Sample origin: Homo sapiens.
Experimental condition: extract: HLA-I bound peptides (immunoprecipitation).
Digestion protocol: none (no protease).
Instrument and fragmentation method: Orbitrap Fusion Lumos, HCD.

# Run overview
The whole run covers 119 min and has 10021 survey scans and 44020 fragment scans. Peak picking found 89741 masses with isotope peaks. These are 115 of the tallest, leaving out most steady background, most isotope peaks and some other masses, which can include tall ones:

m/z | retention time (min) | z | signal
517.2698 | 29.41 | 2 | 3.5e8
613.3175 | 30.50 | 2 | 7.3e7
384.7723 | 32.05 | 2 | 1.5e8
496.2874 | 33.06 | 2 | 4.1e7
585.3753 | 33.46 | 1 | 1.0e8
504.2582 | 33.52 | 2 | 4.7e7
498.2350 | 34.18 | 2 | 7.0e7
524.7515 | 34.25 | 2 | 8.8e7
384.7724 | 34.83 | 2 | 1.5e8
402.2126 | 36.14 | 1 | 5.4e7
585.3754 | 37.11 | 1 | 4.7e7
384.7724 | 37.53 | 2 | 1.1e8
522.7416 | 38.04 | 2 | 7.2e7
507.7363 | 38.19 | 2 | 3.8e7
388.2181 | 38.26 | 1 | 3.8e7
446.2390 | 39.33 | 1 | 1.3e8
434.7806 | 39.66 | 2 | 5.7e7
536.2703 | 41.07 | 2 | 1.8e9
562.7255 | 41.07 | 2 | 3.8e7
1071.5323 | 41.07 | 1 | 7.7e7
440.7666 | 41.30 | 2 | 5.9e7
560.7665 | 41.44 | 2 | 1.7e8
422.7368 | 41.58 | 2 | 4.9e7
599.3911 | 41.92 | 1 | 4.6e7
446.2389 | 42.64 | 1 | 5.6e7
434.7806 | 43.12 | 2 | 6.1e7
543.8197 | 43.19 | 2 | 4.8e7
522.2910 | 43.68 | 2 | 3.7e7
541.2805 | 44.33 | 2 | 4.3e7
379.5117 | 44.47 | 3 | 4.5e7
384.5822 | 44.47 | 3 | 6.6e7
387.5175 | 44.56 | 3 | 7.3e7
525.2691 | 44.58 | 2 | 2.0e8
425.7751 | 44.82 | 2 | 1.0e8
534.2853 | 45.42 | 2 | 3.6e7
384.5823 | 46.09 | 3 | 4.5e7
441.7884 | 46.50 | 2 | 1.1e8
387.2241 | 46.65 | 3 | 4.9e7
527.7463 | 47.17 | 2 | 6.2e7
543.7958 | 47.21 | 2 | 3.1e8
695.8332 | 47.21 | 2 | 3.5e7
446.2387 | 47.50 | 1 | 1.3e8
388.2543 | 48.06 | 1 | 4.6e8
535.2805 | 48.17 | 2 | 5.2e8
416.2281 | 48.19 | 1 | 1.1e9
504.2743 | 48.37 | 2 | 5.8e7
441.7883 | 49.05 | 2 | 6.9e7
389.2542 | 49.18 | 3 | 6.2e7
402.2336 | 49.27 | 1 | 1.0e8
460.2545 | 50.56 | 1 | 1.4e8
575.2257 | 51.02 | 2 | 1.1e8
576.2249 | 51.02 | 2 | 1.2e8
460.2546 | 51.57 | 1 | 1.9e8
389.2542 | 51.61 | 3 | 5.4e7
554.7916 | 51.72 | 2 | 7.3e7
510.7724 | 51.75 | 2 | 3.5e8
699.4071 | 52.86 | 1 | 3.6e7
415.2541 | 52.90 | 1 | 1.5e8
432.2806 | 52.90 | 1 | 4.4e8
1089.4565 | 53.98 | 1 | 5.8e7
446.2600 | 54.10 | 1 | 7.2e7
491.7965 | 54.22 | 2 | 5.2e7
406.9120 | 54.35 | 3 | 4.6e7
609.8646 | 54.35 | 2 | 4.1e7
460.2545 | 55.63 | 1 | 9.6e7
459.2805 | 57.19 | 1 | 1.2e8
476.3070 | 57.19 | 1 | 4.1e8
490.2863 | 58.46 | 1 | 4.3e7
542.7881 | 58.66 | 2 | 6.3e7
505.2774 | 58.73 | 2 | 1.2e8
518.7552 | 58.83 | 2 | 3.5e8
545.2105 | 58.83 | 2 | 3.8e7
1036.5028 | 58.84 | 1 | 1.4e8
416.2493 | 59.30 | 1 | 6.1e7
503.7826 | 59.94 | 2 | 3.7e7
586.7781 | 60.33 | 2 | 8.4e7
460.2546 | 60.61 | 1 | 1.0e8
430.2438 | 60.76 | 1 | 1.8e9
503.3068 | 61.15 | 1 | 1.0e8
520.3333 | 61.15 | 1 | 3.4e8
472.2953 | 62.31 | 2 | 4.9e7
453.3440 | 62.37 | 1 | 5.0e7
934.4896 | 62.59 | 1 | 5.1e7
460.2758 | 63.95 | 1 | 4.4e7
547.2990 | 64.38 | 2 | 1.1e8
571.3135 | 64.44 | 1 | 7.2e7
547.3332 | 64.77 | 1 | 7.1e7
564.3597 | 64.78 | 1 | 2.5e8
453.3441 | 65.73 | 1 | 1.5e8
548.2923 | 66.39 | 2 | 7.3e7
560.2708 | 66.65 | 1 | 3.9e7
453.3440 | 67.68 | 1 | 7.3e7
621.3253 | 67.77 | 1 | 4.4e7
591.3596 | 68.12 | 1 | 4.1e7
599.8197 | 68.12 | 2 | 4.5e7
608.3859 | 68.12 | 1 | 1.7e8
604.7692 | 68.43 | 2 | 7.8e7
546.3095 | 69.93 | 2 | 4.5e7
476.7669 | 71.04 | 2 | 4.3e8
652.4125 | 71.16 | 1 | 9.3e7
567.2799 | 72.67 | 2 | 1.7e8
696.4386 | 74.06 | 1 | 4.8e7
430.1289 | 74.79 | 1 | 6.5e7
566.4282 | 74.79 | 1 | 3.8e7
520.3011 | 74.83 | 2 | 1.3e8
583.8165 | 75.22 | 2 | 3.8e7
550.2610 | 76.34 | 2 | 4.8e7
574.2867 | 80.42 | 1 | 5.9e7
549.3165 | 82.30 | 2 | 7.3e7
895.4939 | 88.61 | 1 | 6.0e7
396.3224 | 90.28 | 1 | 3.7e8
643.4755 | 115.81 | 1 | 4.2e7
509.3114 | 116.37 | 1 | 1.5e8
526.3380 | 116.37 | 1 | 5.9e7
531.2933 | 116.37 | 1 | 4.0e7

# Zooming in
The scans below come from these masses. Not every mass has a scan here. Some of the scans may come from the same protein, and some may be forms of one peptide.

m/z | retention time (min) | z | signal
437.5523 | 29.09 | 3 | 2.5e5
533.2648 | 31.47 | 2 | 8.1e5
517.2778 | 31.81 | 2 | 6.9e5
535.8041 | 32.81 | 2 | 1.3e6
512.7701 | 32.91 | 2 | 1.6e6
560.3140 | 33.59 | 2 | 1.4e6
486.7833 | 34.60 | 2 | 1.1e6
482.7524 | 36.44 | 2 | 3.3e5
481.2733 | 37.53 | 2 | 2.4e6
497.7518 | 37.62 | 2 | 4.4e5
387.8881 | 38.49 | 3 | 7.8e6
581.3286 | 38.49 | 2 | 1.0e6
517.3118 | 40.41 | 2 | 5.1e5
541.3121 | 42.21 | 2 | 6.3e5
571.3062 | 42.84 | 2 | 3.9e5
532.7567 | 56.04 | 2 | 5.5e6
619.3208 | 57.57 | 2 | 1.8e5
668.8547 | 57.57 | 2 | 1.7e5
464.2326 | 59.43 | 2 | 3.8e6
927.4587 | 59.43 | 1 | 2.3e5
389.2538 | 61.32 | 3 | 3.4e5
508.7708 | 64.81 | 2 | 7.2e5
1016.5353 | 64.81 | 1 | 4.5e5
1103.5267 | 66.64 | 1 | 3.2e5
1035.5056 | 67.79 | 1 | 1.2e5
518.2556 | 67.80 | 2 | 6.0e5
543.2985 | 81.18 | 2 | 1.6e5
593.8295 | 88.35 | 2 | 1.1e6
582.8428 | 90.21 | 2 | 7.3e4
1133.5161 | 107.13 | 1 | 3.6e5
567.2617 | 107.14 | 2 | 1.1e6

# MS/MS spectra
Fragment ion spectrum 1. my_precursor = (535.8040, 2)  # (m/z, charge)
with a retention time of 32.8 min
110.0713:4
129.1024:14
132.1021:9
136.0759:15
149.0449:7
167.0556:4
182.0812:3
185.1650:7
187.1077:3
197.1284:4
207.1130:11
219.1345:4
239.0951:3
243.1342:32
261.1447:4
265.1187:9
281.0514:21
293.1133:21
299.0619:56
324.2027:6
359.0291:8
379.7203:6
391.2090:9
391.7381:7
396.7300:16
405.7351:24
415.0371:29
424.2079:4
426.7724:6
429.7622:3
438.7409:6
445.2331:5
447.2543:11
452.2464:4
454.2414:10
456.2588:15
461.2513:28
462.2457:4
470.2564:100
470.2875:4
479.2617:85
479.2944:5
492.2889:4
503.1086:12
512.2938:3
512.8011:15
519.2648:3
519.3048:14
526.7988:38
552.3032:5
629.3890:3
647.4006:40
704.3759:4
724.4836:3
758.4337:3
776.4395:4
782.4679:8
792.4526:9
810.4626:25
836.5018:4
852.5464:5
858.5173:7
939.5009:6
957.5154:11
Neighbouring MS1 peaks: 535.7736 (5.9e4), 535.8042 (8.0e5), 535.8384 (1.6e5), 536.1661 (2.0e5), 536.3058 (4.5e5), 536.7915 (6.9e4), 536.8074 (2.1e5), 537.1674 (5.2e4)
Peaks accounted for: {"132.1021": "y1", "261.1447": "y2", "424.2079": "y3", "552.3032": "y4", "836.5018": "y6", "492.2889": "y7(2+)", "391.2090": "b3", "519.3048": "b4", "647.4006": "b5", "324.2027": "b5(2+)", "810.4626": "b6", "405.7351": "b6(2+)", "939.5009": "b7", "470.2564": "b7(2+)", "243.1342": "y2-18", "629.3890": "b5-18", "792.4526": "b6-18", "396.7300": "b6-18(2+)", "461.2513": "b7-18(2+)", "207.1130": "a2", "782.4679": "a6", "526.7988": "precursor-18(2+)", "265.1187": "int. YE-28", "293.1133": "int. YE", "136.0759": "immonium Y"}
Sequence: SFRKKYEL
Confidence: firm
Alternative assignments: none found
Source protein: Phosphatidylethanolamine-binding protein 1 (PEBP1, P30086)

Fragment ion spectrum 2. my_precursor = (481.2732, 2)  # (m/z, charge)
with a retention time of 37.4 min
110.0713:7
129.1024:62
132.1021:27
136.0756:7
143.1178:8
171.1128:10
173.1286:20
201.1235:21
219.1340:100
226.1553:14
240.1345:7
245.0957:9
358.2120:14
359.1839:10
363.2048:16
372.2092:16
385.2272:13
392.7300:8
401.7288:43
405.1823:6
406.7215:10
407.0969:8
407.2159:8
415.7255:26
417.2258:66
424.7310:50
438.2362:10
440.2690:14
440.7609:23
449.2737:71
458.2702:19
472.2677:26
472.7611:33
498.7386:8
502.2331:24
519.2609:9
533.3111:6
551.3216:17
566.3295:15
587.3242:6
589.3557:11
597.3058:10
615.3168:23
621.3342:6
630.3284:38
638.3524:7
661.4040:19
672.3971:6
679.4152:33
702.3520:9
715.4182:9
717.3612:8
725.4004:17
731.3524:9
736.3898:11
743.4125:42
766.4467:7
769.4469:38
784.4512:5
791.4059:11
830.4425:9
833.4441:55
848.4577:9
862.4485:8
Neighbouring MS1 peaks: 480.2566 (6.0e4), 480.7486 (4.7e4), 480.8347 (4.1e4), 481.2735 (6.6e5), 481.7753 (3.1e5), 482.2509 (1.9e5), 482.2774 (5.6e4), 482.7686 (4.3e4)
Peaks accounted for: {"132.1021": "y1", "219.1340": "y2", "589.3557": "y5", "736.3898": "y6", "833.4441": "y7", "417.2258": "y7(2+)", "226.1553": "b2", "502.2331": "b4", "630.3284": "b5", "743.4125": "b6", "372.2092": "b6(2+)", "830.4425": "b7", "415.7255": "b7(2+)", "201.1235": "y2-18", "672.3971": "y6-64", "769.4469": "y7-64", "385.2272": "y7-64(2+)", "438.2362": "b4-64", "566.3295": "b5-64", "679.4152": "b6-64", "725.4004": "b6-18", "363.2048": "b6-18(2+)", "766.4467": "b7-64", "406.7215": "b7-18(2+)", "407.2159": "b7-17(2+)", "715.4182": "a6", "449.2737": "precursor-64(2+)", "472.2677": "precursor-18(2+)", "472.7611": "precursor-17(2+)", "245.0957": "int. PM[Oxidation]", "405.1823": "int. M[Oxidation]EK", "615.3168": "int. PM[Oxidation]EKI", "702.3520": "int. PM[Oxidation]EKIS"}
Sequence: KPM[Oxidation]EKISL
Confidence: firm
Alternative assignments: none found
Source protein: DBIRD complex subunit ZNF326 (ZNF326, Q5BKZ1)

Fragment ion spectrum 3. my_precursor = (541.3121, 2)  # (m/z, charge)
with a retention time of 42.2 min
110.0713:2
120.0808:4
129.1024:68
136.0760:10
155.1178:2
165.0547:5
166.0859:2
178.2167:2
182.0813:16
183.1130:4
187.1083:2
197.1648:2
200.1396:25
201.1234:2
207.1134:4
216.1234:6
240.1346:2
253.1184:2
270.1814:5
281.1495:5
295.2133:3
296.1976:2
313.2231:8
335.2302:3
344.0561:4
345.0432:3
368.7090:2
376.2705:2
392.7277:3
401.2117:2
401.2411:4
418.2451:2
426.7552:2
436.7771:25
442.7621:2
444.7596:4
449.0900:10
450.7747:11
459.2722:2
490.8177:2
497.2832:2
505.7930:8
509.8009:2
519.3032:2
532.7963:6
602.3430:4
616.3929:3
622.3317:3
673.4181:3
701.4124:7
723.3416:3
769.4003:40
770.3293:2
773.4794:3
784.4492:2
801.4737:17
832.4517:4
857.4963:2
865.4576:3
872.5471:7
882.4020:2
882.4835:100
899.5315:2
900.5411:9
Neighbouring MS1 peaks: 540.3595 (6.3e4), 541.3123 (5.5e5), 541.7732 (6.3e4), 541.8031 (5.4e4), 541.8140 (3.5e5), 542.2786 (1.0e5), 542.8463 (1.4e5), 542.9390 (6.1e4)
Peaks accounted for: {"182.0813": "y1", "281.1495": "y2", "622.3317": "y5", "769.4003": "y6", "882.4835": "y7", "505.7930": "y8(2+)", "200.1396": "b2", "313.2231": "b3", "616.3929": "b5", "673.4181": "b6", "801.4737": "b7", "401.2411": "b7(2+)", "900.5411": "b8", "450.7747": "b8(2+)", "865.4576": "y7-17", "497.2832": "y8-17(2+)", "183.1130": "b2-17", "295.2133": "b3-18", "296.1976": "b3-17", "784.4492": "b7-17", "392.7277": "b7-17(2+)", "773.4794": "a7", "872.5471": "a8", "532.7963": "precursor-17(2+)", "120.0808": "immonium F", "136.0760": "immonium Y"}
Sequence: AKIFRGQVY
Confidence: firm
Alternative assignments: none found
Source protein: DNA dC->dU-editing enzyme APOBEC-3F (APOBEC3F, Q8IUX4) (or a close relative)

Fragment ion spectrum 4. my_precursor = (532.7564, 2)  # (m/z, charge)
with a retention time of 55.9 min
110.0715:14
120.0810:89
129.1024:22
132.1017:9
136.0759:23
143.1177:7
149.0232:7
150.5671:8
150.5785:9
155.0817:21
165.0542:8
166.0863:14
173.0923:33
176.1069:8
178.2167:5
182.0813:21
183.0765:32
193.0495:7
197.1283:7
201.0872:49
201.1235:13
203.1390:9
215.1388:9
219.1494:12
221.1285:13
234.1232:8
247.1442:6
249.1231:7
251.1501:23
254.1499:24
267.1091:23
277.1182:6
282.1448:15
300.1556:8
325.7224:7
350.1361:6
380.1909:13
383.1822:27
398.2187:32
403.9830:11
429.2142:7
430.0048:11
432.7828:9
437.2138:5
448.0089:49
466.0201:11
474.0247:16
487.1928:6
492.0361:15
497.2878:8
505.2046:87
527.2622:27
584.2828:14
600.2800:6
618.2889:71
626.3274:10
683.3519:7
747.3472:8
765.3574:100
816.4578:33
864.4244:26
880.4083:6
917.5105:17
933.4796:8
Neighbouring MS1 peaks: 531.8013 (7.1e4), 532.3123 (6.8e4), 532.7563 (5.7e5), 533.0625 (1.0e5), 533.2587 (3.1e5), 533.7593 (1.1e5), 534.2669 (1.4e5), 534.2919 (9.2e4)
Peaks accounted for: {"182.0813": "y1", "505.2046": "y4", "618.2889": "y5", "765.3574": "y6", "383.1822": "y6(2+)", "864.4244": "y7", "201.0872": "b2", "300.1556": "b3", "350.1361": "y3-18", "487.1928": "y4-18", "600.2800": "y5-18", "747.3472": "y6-18", "183.0765": "b2-18", "282.1448": "b3-18", "429.2142": "b4-18", "173.0923": "a2", "219.1494": "int. VF-28", "247.1442": "int. VF", "251.1501": "int. IH", "267.1091": "int. HE", "380.1909": "int. IHE", "398.2187": "int. FIH", "437.2138": "int. IHEG", "497.2878": "int. VFIH", "527.2622": "int. FIHE", "110.0715": "immonium H", "120.0810": "immonium F", "136.0759": "immonium Y"}
Sequence: EAVFIHEGY
Confidence: firm
Alternative assignments: none found
Source protein: Mannan-binding lectin serine protease 2 (MASP2, O00187)

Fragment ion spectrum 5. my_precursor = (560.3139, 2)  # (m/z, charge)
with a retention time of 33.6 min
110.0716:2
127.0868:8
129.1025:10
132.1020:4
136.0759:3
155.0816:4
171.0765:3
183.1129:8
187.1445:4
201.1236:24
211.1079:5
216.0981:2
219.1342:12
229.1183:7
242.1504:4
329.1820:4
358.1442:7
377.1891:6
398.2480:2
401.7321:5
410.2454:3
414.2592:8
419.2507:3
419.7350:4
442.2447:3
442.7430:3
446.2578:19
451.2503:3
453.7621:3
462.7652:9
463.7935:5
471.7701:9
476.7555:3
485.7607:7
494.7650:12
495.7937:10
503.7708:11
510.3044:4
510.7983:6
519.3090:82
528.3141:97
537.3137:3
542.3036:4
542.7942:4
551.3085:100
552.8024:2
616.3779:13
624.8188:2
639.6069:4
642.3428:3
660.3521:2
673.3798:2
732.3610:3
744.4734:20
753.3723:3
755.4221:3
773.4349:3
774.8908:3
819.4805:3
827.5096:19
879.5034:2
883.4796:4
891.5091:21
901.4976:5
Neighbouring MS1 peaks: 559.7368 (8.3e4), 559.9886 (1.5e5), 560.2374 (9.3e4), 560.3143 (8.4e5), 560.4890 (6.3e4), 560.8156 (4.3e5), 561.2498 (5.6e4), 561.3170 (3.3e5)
Peaks accounted for: {"132.1020": "y1", "219.1342": "y2", "616.3779": "y5", "744.4734": "y6", "891.5091": "y7", "446.2578": "y7(2+)", "495.7937": "y8(2+)", "229.1183": "b2", "660.3521": "b5", "773.4349": "b6", "901.4976": "b7", "451.2503": "b7(2+)", "494.7650": "b8(2+)", "329.1820": "y3-18", "827.5096": "y7-64", "414.2592": "y7-64(2+)", "463.7935": "y8-64(2+)", "211.1079": "b2-18", "358.1442": "b3-18", "642.3428": "b5-18", "755.4221": "b6-18", "883.4796": "b7-18", "442.2447": "b7-18(2+)", "485.7607": "b8-18(2+)", "201.1236": "a2", "528.3141": "precursor-64(2+)", "551.3085": "precursor-18(2+)", "216.0981": "int. QS", "242.1504": "int. IQ", "442.7430": "b7-18(2+)+i"}
Sequence: EVM[Oxidation]KRIQSL
Confidence: firm
Alternative assignments: none found
Source protein: Ubiquitin carboxyl-terminal hydrolase 7 (USP7, Q93009)

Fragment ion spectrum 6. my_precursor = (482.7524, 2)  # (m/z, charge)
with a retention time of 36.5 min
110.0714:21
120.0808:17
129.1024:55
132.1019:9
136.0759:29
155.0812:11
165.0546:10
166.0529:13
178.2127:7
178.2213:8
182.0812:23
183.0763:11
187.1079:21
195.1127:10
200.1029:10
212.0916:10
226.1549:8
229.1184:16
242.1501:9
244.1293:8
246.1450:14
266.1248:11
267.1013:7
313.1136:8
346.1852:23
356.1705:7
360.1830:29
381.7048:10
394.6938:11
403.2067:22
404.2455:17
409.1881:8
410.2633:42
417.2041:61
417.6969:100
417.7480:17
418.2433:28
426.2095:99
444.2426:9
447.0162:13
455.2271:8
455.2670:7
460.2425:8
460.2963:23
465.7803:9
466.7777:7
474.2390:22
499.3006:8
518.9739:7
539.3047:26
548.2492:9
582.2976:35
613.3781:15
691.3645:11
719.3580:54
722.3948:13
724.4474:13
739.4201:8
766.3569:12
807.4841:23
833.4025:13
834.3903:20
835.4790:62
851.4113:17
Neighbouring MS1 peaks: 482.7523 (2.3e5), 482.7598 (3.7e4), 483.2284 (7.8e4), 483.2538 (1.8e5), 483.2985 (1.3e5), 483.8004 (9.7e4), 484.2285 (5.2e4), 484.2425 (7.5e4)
Peaks accounted for: {"132.1019": "y1", "246.1450": "y2", "539.3047": "y4", "739.4201": "y6", "313.1136": "b3", "582.2976": "b5", "719.3580": "b6", "360.1830": "b6(2+)", "833.4025": "b7", "417.2041": "b7(2+)", "229.1184": "y2-17", "722.3948": "y6-17", "691.3645": "a6", "474.2390": "precursor-17(2+)", "110.0714": "immonium H"}
Sequence: [Gln->pyro-Glu]-QNSIRHNL
Confidence: tentative
Alternative assignments: [Gln->pyro-Glu]-QNSLRHNL (tentative)
Source protein: Forkhead box protein K1 (FOXK1, P85037) (or a close relative)

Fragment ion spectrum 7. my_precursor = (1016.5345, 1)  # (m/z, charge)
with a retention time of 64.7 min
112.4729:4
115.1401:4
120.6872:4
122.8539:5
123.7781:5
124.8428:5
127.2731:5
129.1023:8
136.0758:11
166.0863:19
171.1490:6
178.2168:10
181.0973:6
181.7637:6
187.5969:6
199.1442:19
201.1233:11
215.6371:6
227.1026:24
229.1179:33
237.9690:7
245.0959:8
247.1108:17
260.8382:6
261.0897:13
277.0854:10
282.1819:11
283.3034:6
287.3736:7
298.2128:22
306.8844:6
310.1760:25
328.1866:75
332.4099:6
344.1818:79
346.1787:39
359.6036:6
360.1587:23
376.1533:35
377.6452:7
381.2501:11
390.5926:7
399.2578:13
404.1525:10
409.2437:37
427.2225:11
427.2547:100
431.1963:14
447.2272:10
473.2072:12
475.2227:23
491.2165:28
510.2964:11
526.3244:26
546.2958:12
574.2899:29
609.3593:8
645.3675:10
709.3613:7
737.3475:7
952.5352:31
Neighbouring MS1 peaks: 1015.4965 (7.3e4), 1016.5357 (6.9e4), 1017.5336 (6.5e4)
Peaks accounted for: {"344.1818": "y3", "491.2165": "y4", "229.1179": "b2", "328.1866": "b3", "427.2547": "b4", "526.3244": "b5", "473.2072": "y4-18", "409.2437": "b4-18", "609.3593": "b6-64", "201.1233": "a2", "399.2578": "a4", "952.5352": "precursor-64", "298.2128": "int. VVV", "346.1787": "int. VVM[Oxidation]"}
Sequence: EVVVVM[Oxidation]PEV
Confidence: firm
Alternative assignments: none found
Source protein: UDP-glucuronosyltransferase 1A9 (UGT1A9, O60656) (or a close relative)

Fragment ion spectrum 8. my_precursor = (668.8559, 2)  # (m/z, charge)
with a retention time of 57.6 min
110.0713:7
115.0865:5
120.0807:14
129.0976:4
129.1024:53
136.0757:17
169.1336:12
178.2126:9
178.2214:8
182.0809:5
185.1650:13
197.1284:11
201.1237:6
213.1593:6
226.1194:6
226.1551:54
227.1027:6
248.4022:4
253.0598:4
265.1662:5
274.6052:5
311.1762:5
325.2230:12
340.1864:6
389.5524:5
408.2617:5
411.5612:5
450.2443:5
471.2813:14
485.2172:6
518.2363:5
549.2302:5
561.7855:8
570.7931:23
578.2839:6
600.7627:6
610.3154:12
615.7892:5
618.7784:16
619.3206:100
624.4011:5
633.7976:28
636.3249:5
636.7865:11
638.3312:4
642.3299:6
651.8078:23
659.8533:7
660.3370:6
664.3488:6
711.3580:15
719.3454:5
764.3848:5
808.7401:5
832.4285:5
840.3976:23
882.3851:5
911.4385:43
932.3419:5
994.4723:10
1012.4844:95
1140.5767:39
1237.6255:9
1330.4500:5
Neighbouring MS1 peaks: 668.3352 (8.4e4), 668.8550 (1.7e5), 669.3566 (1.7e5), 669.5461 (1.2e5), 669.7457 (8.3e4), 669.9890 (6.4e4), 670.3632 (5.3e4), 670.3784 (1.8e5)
Peaks accounted for: {"450.2443": "y3", "711.3580": "y5", "840.3976": "y6", "911.4385": "y7", "1012.4844": "y8", "1140.5767": "y9", "570.7931": "y9(2+)", "1237.6255": "y10", "619.3206": "y10(2+)", "197.1284": "b2", "325.2230": "b3", "994.4723": "y8-18", "561.7855": "y9-18(2+)", "610.3154": "y10-18(2+)", "408.2617": "b4-18", "169.1336": "a2", "659.8533": "precursor-18(2+)", "660.3370": "precursor-17(2+)", "226.1551": "int. PK", "120.0807": "immonium F"}
Sequence: VPKTAENFRQF
Confidence: firm
Alternative assignments: none found
Source protein: Peptidyl-prolyl cis-trans isomerase H (PPIH, O43447)

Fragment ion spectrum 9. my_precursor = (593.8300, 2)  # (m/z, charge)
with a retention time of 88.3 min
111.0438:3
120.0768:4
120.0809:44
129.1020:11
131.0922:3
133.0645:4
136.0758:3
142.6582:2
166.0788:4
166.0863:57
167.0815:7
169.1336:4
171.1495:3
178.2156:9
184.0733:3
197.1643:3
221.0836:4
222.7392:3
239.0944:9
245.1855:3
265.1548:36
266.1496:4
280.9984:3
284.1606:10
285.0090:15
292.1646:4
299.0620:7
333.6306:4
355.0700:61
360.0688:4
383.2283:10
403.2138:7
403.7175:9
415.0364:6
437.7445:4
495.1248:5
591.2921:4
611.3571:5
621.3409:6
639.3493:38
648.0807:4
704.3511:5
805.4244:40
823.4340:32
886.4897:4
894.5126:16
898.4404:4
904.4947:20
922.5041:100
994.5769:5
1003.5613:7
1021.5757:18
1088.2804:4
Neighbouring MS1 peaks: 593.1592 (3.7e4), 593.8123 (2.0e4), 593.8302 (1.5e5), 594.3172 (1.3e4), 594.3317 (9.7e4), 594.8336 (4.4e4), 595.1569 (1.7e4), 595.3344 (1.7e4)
Peaks accounted for: {"166.0863": "y1", "265.1548": "y2", "292.1646": "b2", "639.3493": "b5", "823.4340": "b7", "922.5041": "b8", "1021.5757": "b9", "621.3409": "b5-18", "805.4244": "b7-18", "403.2138": "b7-18(2+)", "904.4947": "b8-18", "1003.5613": "b9-18", "611.3571": "a5", "894.5126": "a8", "266.1496": "int. PSV-18", "284.1606": "int. PSV", "383.2283": "int. PSVV", "120.0809": "immonium F", "136.0758": "immonium Y"}
Sequence: KYFSLPSVVF
Confidence: firm
Alternative assignments: none found
Source protein: UDP-glucuronosyltransferase 1A9 (UGT1A9, O60656) (or a close relative)

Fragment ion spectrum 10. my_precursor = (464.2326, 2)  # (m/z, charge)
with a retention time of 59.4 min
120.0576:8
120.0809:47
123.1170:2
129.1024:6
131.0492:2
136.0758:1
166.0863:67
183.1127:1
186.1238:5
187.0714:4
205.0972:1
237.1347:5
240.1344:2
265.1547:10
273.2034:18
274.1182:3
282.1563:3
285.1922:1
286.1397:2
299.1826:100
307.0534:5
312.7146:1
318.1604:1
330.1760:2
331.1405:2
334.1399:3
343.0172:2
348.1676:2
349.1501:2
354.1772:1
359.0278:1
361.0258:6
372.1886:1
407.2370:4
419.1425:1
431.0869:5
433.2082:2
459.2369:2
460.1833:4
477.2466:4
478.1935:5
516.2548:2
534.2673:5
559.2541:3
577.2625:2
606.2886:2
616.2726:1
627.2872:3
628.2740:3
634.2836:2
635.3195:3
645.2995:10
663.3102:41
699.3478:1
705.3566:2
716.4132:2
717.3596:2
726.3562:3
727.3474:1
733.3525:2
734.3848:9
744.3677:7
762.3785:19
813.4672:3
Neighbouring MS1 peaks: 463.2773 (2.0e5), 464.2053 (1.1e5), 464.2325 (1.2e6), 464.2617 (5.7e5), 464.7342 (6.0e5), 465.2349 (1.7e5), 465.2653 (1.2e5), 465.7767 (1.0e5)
Peaks accounted for: {"166.0863": "y1", "265.1547": "y2", "186.1238": "b2", "330.1760": "b4", "477.2466": "b5", "534.2673": "b6", "663.3102": "b7", "762.3785": "b8", "433.2082": "y4-18", "459.2369": "b5-18", "516.2548": "b6-18", "645.2995": "b7-18", "744.3677": "b8-18", "635.3195": "a7", "734.3848": "a8", "187.0714": "int. GE", "205.0972": "int. FG", "286.1397": "int. GEV", "334.1399": "int. FGE", "349.1501": "int. GSFG", "120.0809": "immonium F"}
Sequence: GKGSFGEVF
Confidence: firm
Alternative assignments: none found
Source protein: Serine/threonine-protein kinase 24 (STK24, Q9Y6E0) (or a close relative)

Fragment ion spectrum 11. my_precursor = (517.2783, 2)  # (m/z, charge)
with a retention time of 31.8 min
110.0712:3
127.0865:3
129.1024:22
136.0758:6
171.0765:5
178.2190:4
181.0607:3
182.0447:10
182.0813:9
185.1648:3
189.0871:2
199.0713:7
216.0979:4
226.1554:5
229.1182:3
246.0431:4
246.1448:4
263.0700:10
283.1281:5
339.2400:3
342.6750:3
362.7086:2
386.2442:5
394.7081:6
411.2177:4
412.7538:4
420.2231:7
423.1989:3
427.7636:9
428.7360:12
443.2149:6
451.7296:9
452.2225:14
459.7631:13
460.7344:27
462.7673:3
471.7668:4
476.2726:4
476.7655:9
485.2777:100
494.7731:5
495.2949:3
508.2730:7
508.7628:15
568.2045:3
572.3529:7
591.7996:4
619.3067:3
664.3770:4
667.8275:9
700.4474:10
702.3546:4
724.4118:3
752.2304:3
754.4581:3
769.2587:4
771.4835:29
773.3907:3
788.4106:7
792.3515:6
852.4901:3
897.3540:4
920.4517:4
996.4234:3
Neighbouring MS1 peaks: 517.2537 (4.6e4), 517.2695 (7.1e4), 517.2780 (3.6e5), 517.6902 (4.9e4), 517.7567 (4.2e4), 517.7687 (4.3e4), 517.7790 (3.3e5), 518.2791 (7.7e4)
Peaks accounted for: {"246.1448": "y2", "572.3529": "y5", "700.4474": "y6", "771.4835": "y7", "386.2442": "y7(2+)", "459.7631": "y8(2+)", "263.0700": "b2", "788.4106": "b7", "394.7081": "b7(2+)", "451.7296": "b8(2+)", "229.1182": "y2-17", "754.4581": "y7-17", "427.7636": "y8-64(2+)", "199.0713": "b2-64", "724.4118": "b7-64", "443.2149": "b8-17(2+)", "485.2777": "precursor-64(2+)", "508.2730": "precursor-18(2+)", "508.7628": "precursor-17(2+)"}
Sequence: DM[Oxidation]AKRVANL
Confidence: firm
Alternative assignments: none found
Source protein: Nuclear pore complex protein Nup98-Nup96 (NUP98, P52948)

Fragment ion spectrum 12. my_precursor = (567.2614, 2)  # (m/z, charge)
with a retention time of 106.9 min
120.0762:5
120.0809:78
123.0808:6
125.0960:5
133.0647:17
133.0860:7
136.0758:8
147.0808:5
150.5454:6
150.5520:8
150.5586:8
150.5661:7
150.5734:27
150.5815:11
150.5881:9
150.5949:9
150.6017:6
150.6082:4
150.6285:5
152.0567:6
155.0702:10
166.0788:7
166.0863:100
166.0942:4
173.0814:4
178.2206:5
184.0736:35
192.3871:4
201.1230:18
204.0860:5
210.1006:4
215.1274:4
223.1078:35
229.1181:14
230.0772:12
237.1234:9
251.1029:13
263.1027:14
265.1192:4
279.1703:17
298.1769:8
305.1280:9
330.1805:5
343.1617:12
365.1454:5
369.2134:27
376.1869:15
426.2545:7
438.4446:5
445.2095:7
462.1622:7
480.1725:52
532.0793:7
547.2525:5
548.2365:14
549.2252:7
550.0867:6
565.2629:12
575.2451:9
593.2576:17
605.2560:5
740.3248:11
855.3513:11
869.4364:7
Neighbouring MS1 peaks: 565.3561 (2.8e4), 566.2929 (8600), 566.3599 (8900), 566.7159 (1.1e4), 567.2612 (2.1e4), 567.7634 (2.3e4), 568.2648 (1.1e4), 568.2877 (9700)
Peaks accounted for: {"166.0863": "y1", "279.1703": "y2", "251.1029": "b2", "365.1454": "b3", "480.1725": "b4", "593.2576": "b5", "740.3248": "b6", "855.3513": "b7", "376.1869": "y3-18", "462.1622": "b4-18", "575.2451": "b5-18", "223.1078": "a2", "565.2629": "a5", "201.1230": "int. DI-28", "229.1181": "int. DI", "230.0772": "int. ND", "263.1027": "int. FD", "343.1617": "int. NDI", "120.0809": "immonium F", "136.0758": "immonium Y"}
Sequence: SYNDIFDLF
Confidence: firm
Alternative assignments: none found
Source protein: UDP-glucuronosyltransferase 1A9 (UGT1A9, O60656)

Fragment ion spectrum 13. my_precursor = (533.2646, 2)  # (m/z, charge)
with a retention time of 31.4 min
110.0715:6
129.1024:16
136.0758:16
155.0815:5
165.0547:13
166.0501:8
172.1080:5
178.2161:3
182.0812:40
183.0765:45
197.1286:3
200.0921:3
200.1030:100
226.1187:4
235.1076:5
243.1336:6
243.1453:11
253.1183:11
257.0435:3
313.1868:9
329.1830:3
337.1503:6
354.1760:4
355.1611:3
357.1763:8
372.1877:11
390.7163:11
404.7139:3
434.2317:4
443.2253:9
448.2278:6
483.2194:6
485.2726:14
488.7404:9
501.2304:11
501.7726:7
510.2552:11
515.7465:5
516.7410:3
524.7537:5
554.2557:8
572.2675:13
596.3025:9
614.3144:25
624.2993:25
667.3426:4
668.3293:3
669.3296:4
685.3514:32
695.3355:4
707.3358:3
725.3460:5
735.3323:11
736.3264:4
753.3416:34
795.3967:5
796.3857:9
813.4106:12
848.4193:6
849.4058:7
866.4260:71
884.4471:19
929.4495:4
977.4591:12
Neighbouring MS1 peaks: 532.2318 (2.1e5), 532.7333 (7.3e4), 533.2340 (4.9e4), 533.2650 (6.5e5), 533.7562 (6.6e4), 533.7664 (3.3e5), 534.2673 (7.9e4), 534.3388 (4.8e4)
Peaks accounted for: {"182.0812": "y1", "253.1183": "y2", "510.2552": "y4", "624.2993": "y5", "753.3416": "y6", "866.4260": "y7", "200.1030": "b2", "313.1868": "b3", "813.4106": "b7", "884.4471": "b8", "235.1076": "y2-18", "735.3323": "y6-18", "848.4193": "y7-18", "849.4058": "y7-17", "977.4591": "y8-17", "488.7404": "y8-18(2+)", "183.0765": "b2-17", "667.3426": "b6-17", "795.3967": "b7-18", "796.3857": "b7-17", "172.1080": "a2", "524.7537": "precursor-17(2+)", "243.1336": "int. IE", "243.1453": "int. NK", "329.1830": "int. KEA", "354.1760": "int. ENK-18", "357.1763": "int. IEN", "372.1877": "int. ENK", "443.2253": "int. NKEA", "485.2726": "int. IENK", "501.2304": "int. ENKE", "136.0758": "immonium Y"}
Sequence: AQIENKEAY
Confidence: firm
Alternative assignments: none found
Source protein: Granule associated Rac and RHOG effector protein 1 (GARRE1, O15063)

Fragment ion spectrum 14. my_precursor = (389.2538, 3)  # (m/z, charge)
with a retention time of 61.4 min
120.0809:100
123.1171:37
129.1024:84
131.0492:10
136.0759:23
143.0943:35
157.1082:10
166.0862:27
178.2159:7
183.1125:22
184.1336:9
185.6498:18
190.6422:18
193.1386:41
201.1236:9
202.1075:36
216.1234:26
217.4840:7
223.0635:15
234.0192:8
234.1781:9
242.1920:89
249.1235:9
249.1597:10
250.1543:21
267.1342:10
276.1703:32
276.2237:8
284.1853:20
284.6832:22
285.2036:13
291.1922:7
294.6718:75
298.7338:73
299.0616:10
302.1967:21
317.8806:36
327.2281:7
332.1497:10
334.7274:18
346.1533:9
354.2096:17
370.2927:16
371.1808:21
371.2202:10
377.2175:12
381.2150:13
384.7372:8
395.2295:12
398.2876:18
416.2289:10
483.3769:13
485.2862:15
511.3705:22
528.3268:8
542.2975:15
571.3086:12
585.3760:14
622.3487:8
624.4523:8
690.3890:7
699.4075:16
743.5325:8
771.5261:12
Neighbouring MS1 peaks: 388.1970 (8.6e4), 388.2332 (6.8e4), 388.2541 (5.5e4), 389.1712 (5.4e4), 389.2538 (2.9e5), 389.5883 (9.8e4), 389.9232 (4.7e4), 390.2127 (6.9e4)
Peaks accounted for: {"166.0862": "y1", "267.1342": "y2", "395.2295": "y3", "542.2975": "y4", "384.7372": "y6(2+)", "285.2036": "b2", "398.2876": "b3", "511.3705": "b4", "624.4523": "b5", "771.5261": "b6", "249.1235": "y2-18", "377.2175": "y3-18", "190.6422": "b3-18(2+)", "370.2927": "a3", "483.3769": "a4", "743.5325": "a6", "120.0809": "immonium F"}
Sequence: RKLLLFKTF
Confidence: firm
Alternative assignments: none found
Source protein: Heterogeneous nuclear ribonucleoprotein U-like protein 2 (HNRNPUL2, Q1KMD3)

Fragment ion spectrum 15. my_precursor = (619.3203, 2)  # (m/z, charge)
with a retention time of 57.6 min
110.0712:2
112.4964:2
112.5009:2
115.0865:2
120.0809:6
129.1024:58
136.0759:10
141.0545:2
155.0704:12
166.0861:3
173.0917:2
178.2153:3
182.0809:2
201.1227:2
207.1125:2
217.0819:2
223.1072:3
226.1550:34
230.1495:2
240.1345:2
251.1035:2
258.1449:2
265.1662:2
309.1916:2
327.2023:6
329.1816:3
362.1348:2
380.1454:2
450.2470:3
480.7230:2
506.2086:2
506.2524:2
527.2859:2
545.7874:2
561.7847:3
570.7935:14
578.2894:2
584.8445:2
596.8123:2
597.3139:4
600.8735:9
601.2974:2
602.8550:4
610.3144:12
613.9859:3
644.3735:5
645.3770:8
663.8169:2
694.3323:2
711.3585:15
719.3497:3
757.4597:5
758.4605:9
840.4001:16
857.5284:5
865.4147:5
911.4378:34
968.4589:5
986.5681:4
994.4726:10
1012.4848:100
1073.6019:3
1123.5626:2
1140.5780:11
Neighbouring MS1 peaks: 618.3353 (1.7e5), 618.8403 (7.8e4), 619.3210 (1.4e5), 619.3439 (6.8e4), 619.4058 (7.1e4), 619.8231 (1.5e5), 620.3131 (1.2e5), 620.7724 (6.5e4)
Against scan 8, the neutral mass is about 99.07 Da lighter. The peaks in common include scan 8's y3, y5, y6, y7, y8, y9 and y9(2+). Shifted by that mass: scan 8's b3 to 226.1550 (b2 here).
Peaks accounted for: {"166.0861": "y1", "450.2470": "y3", "597.3139": "y4", "711.3585": "y5", "840.4001": "y6", "911.4378": "y7", "1012.4848": "y8", "1140.5780": "y9", "570.7935": "y9(2+)", "226.1550": "b2", "327.2023": "b3", "527.2859": "b5", "694.3323": "y5-17", "994.4726": "y8-18", "1123.5626": "y9-17", "561.7847": "y9-18(2+)", "309.1916": "b3-18", "610.3144": "precursor-18(2+)", "173.0917": "int. TA", "230.1495": "int. KT", "120.0809": "immonium F"}
Sequence: PKTAENFRQF
Confidence: firm
Alternative assignments: none found
Source protein: Peptidyl-prolyl cis-trans isomerase H (PPIH, O43447)

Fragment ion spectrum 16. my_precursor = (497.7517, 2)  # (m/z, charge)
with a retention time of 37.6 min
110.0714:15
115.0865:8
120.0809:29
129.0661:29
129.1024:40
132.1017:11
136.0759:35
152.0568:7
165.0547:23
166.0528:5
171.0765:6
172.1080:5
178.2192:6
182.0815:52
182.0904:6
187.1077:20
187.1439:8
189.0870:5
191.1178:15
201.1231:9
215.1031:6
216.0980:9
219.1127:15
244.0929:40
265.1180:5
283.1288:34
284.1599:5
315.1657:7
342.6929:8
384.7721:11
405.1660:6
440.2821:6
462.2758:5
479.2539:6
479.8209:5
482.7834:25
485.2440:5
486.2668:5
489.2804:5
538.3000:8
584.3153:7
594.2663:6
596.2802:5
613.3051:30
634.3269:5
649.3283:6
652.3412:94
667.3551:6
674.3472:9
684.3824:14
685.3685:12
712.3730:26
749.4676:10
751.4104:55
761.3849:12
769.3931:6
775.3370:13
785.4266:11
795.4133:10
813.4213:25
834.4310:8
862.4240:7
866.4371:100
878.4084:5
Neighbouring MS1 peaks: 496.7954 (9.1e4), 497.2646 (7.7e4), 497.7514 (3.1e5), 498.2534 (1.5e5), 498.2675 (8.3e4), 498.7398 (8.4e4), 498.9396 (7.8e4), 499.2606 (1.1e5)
Peaks accounted for: {"182.0815": "y1", "283.1288": "y2", "538.3000": "y4", "652.3412": "y5", "751.4104": "y6", "866.4371": "y7", "129.0661": "b2", "244.0929": "b3", "613.3051": "b6", "712.3730": "b7", "813.4213": "b8", "265.1180": "y2-18", "634.3269": "y5-18", "596.2802": "b6-17", "795.4133": "b8-18", "216.0980": "a3", "684.3824": "a7", "785.4266": "a8", "187.1077": "int. DV-28", "201.1231": "int. VT", "215.1031": "int. DV", "485.2440": "int. DVNR", "136.0759": "immonium Y"}
Sequence: GADVNRVTY
Confidence: firm
Alternative assignments: none found
Source protein: NF-kappa-B inhibitor alpha (NFKBIA, P25963)

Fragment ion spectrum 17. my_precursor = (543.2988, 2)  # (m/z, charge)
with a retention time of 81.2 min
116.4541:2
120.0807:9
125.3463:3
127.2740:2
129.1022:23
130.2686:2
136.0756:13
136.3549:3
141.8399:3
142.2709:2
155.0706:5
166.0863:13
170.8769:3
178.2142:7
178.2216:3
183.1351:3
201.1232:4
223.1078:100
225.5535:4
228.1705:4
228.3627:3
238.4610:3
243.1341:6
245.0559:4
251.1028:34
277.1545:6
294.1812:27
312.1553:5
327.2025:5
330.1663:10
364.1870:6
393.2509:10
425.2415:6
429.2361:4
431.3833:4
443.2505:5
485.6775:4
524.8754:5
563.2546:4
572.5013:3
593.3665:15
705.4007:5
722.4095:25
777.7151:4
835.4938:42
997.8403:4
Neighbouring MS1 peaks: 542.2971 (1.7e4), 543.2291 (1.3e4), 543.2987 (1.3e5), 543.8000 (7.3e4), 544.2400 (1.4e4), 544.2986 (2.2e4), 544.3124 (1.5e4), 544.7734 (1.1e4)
Peaks accounted for: {"166.0863": "y1", "294.1812": "y2", "393.2509": "y3", "593.3665": "y5", "722.4095": "y6", "835.4938": "y7", "251.1028": "b2", "364.1870": "b3", "277.1545": "y2-17", "223.1078": "a2", "201.1232": "int. SL", "228.1705": "int. VK", "243.1341": "int. LE", "312.1553": "int. LES-18", "330.1663": "int. LES", "429.2361": "int. ESLV", "443.2505": "int. LESL", "120.0807": "immonium F", "136.0756": "immonium Y"}
Sequence: SYLESLVKF
Confidence: firm
Alternative assignments: none found
Source protein: 17-beta-hydroxysteroid dehydrogenase 13 (HSD17B13, Q7Z5P4)

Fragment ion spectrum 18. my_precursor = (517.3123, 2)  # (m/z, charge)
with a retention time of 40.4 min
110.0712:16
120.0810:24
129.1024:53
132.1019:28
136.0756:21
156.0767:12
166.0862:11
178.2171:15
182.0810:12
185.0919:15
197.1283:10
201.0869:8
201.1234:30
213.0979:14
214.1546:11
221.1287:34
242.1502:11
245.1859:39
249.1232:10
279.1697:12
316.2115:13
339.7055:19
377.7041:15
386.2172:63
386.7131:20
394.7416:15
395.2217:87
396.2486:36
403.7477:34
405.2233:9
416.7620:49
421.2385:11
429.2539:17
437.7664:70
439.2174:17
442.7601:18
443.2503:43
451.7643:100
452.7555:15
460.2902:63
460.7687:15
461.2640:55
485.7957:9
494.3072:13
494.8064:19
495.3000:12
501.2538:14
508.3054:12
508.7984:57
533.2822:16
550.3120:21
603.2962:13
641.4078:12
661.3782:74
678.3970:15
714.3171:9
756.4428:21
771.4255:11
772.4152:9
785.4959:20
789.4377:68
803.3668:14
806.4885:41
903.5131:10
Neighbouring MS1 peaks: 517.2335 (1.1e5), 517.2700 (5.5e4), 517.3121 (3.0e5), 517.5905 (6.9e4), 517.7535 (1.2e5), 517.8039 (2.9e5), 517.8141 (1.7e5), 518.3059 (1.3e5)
Peaks accounted for: {"132.1019": "y1", "245.1859": "y2", "785.4959": "y6", "249.1232": "b2", "405.2233": "b3", "533.2822": "b4", "661.3782": "b5", "789.4377": "b6", "395.2217": "b6(2+)", "451.7643": "b7(2+)", "771.4255": "b6-18", "772.4152": "b6-17", "386.2172": "b6-18(2+)", "442.7601": "b7-18(2+)", "443.2503": "b7-17(2+)", "221.1287": "a2", "508.3054": "precursor-18(2+)", "508.7984": "precursor-17(2+)", "214.1546": "int. QL-28", "242.1502": "int. QL", "120.0810": "immonium F"}
Sequence: TFRQKQLL
Confidence: firm
Alternative assignments: none found
Source protein: Transcriptional repressor CTCF (CTCF, P49711)

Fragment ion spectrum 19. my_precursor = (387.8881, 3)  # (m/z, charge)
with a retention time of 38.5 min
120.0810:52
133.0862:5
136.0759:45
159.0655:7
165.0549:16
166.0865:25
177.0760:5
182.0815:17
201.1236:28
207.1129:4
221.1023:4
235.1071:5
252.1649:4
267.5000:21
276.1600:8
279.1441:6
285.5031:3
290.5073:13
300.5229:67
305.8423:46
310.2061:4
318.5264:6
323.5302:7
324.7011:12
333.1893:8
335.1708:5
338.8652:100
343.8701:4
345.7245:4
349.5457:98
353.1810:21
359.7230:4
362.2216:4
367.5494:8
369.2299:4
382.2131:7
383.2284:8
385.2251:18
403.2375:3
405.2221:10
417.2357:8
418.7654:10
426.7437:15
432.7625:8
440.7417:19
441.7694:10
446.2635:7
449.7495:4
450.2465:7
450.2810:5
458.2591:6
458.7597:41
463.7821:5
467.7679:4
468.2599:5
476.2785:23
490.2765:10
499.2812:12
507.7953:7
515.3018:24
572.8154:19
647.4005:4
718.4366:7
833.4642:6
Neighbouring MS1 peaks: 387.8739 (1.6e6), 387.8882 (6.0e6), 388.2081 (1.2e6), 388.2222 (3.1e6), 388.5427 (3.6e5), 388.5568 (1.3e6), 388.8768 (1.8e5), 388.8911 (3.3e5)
Peaks accounted for: {"166.0865": "y1", "324.7011": "y5(2+)", "349.5457": "y8(3+)", "385.2251": "b3", "458.2591": "y7-18(2+)", "458.7597": "y7-17(2+)", "515.3018": "y8-17(2+)", "405.2221": "b6-17(2+)", "440.7417": "b7-17(2+)", "490.2765": "b8-17(2+)", "201.1236": "a2", "382.2131": "precursor-17(3+)", "120.0810": "immonium F"}
Sequence: DIRERRAVF
Confidence: good
Alternative assignments: none found
Source protein: HCLS1-binding protein 3 (HS1BP3, Q53T59)

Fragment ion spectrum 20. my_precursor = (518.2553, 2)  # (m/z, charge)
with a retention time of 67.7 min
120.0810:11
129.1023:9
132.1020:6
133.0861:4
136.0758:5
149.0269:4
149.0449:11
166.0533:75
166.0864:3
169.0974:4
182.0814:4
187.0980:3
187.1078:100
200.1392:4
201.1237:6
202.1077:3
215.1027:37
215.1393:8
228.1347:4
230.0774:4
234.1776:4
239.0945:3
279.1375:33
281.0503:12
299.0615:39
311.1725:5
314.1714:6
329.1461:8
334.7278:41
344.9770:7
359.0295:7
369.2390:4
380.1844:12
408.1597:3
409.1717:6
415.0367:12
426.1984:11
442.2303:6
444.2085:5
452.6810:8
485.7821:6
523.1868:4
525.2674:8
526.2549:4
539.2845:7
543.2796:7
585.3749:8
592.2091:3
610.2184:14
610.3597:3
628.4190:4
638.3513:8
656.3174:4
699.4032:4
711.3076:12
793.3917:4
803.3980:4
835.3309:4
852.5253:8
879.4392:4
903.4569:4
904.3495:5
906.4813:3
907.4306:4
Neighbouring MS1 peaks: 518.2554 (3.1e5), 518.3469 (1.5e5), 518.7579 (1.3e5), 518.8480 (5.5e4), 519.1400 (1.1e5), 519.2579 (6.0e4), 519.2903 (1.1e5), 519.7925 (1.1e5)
Peaks accounted for: {"166.0533": "y1", "279.1375": "y2", "380.1844": "y3", "215.1027": "b2", "314.1714": "b3", "215.1393": "y2-64", "803.3980": "y7-18", "903.4569": "y8-17", "187.1078": "a2", "200.1392": "int. NL-28", "228.1347": "int. NL", "230.0774": "int. DN", "329.1461": "int. VDN", "442.2303": "int. VDNL", "444.2085": "int. DNLT"}
Sequence: DVVDNLTLM[Oxidation]
Confidence: firm
Alternative assignments: none found
Source protein: BRCA1-A complex subunit Abraxas 1 (ABRAXAS1, Q6UWZ7)

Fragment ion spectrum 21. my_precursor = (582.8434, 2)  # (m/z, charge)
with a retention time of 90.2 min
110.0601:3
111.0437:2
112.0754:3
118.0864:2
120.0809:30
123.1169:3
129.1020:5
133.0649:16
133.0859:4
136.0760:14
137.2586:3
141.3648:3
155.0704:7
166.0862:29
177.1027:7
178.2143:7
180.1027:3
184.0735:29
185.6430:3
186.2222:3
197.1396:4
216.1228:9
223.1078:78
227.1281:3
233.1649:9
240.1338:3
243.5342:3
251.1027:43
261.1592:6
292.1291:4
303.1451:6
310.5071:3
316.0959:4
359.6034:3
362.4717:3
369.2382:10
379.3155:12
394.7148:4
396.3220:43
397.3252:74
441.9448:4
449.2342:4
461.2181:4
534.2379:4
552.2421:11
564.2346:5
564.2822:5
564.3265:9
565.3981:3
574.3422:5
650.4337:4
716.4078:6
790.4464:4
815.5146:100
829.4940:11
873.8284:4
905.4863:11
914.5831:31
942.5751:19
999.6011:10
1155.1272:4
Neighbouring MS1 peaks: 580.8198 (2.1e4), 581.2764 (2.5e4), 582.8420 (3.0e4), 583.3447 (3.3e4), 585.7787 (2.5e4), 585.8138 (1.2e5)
Peaks accounted for: {"166.0862": "y1", "223.1078": "y2", "815.5146": "y7", "914.5831": "y8", "251.1027": "b2", "716.4078": "b6", "829.4940": "b7", "942.5751": "b8", "999.6011": "b9", "650.4337": "int. PRILLG", "120.0809": "immonium F", "136.0760": "immonium Y"}
Sequence: SYVPRILLGF
Confidence: tentative
Alternative assignments: SYVPRLLLGF (speculative)
Source protein: UDP-glucuronosyltransferase 1A9 (UGT1A9, O60656) (or a close relative)

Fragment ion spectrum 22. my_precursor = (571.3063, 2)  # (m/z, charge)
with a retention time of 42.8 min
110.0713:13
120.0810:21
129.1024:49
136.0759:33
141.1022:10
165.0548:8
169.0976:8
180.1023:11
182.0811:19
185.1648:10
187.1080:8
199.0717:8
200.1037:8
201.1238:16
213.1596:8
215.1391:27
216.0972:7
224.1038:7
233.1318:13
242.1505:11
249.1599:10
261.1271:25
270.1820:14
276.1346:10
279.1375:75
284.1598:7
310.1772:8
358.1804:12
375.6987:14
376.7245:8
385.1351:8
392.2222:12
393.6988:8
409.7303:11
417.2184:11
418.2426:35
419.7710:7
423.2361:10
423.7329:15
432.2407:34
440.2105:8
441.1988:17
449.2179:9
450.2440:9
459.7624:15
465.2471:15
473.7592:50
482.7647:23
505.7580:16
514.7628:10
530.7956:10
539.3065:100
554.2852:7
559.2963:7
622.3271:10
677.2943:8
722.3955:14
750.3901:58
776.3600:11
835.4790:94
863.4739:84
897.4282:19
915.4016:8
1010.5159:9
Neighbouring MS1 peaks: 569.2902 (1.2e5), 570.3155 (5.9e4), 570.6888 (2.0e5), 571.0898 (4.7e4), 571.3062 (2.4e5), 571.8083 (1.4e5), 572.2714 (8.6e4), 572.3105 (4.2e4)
Peaks accounted for: {"279.1375": "y2", "392.2222": "y3", "622.3271": "b5", "750.3901": "b6", "375.6987": "b6(2+)", "863.4739": "b7", "432.2407": "b7(2+)", "1010.5159": "b8", "505.7580": "b8(2+)", "215.1391": "y2-64", "261.1271": "y2-18", "423.2361": "b7-18(2+)", "722.3955": "a6", "835.4790": "a7", "539.3065": "precursor-64(2+)", "136.0759": "immonium Y"}
Sequence: RKYSSQIM[Oxidation]L
Confidence: firm
Alternative assignments: none found
Source protein: Zinc finger protein 800 (ZNF800, Q2TB10)

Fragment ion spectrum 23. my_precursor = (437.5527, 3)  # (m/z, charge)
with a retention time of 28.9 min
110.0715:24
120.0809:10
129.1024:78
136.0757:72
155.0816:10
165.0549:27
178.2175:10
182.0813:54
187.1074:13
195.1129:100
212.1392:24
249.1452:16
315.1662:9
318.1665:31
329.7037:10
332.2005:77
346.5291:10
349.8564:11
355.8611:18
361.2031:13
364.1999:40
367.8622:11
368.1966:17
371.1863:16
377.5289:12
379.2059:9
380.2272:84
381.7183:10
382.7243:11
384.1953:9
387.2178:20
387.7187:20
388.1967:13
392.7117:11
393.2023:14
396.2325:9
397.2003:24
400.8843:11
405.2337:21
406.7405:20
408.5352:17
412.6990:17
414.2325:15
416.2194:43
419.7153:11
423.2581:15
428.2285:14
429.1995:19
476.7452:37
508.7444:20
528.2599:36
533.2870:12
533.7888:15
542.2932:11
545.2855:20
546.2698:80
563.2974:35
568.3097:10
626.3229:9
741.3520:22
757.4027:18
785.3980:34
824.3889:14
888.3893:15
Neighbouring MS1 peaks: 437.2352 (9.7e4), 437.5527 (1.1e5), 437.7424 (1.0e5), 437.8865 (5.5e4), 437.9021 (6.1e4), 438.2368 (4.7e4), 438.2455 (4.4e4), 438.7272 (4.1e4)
Peaks accounted for: {"182.0813": "y1", "423.2581": "y3", "249.1452": "b4(2+)", "626.3229": "b5", "741.3520": "b6", "888.3893": "b7", "508.7444": "b8(2+)", "824.3889": "b7-64", "416.2194": "precursor-64(3+)", "136.0757": "immonium Y"}
Sequence: RKPDEDM[Oxidation]KLY
Confidence: firm
Alternative assignments: none found
Source protein: Nuclear pore complex protein Nup98-Nup96 (NUP98, P52948)

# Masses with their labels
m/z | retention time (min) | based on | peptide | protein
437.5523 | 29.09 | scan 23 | RKPDEDM[Oxidation]KLY | NUP98
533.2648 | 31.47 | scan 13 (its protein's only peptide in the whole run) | AQIENKEAY | GARRE1 (rests on one peptide)
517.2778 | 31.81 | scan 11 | DM[Oxidation]AKRVANL | NUP98
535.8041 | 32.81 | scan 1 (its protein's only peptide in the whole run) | SFRKKYEL | PEBP1 (rests on one peptide)
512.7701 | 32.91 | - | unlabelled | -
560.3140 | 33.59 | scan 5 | EVM[Oxidation]KRIQSL | USP7
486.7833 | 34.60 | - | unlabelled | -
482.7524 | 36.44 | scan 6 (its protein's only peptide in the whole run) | [Gln->pyro-Glu]-QNSIRHNL (I or L uncertain) | FOXK1 (or a close relative) (rests on one peptide)
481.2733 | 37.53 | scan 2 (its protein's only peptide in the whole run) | KPM[Oxidation]EKISL | ZNF326 (rests on one peptide)
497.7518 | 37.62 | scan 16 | GADVNRVTY | NFKBIA
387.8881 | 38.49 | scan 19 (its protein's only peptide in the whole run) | DIRERRAVF | HS1BP3 (rests on one peptide)
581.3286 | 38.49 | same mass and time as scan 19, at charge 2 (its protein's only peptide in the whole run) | DIRERRAVF | HS1BP3 (rests on one peptide)
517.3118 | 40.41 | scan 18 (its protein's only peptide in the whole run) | TFRQKQLL | CTCF (rests on one peptide)
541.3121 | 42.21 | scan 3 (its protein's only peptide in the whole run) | AKIFRGQVY | APOBEC3F (or a close relative) (rests on one peptide)
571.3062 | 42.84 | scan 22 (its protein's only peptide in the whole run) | RKYSSQIM[Oxidation]L | ZNF800 (rests on one peptide)
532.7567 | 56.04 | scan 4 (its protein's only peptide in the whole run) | EAVFIHEGY | MASP2 (rests on one peptide)
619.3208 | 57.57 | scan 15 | PKTAENFRQF | PPIH
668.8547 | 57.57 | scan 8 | VPKTAENFRQF | PPIH
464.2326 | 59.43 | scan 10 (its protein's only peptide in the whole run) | GKGSFGEVF | STK24 (or a close relative) (rests on one peptide)
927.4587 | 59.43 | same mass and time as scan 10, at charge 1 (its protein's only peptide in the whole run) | GKGSFGEVF | STK24 (or a close relative) (rests on one peptide)
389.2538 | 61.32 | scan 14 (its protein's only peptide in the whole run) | RKLLLFKTF | HNRNPUL2 (rests on one peptide)
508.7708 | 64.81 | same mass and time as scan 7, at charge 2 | EVVVVM[Oxidation]PEV | UGT1A9 (or a close relative)
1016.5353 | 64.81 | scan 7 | EVVVVM[Oxidation]PEV | UGT1A9 (or a close relative)
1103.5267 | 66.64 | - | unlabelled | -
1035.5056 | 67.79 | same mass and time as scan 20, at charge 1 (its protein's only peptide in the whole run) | DVVDNLTLM[Oxidation] | ABRAXAS1 (rests on one peptide)
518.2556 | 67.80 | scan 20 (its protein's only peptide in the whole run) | DVVDNLTLM[Oxidation] | ABRAXAS1 (rests on one peptide)
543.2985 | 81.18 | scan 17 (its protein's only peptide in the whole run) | SYLESLVKF | HSD17B13 (rests on one peptide)
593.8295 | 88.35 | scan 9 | KYFSLPSVVF | UGT1A9 (or a close relative)
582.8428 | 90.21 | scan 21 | SYVPRILLGF (I or L uncertain) | UGT1A9 (or a close relative)
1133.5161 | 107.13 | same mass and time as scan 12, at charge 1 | SYNDIFDLF | UGT1A9
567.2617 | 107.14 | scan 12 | SYNDIFDLF | UGT1A9

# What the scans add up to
- Scans 7, 9, 12 and 21: 4 peptides of UDP-glucuronosyltransferase 1A9 (UGT1A9, O60656). These scans cover residues 54-62, 112-120, 159-168 and 188-197 of its 530 residues. 3 of the peptides could also come from a close relative.
- Scans 8 and 15: 2 peptides of Peptidyl-prolyl cis-trans isomerase H (PPIH, O43447). These scans cover residues 36-46 of its 177 residues.
- Scans 11 and 23: 2 peptides of Nuclear pore complex protein Nup98-Nup96 (NUP98, P52948). These scans cover residues 1206-1215 and 1746-1754 of its 1817 residues.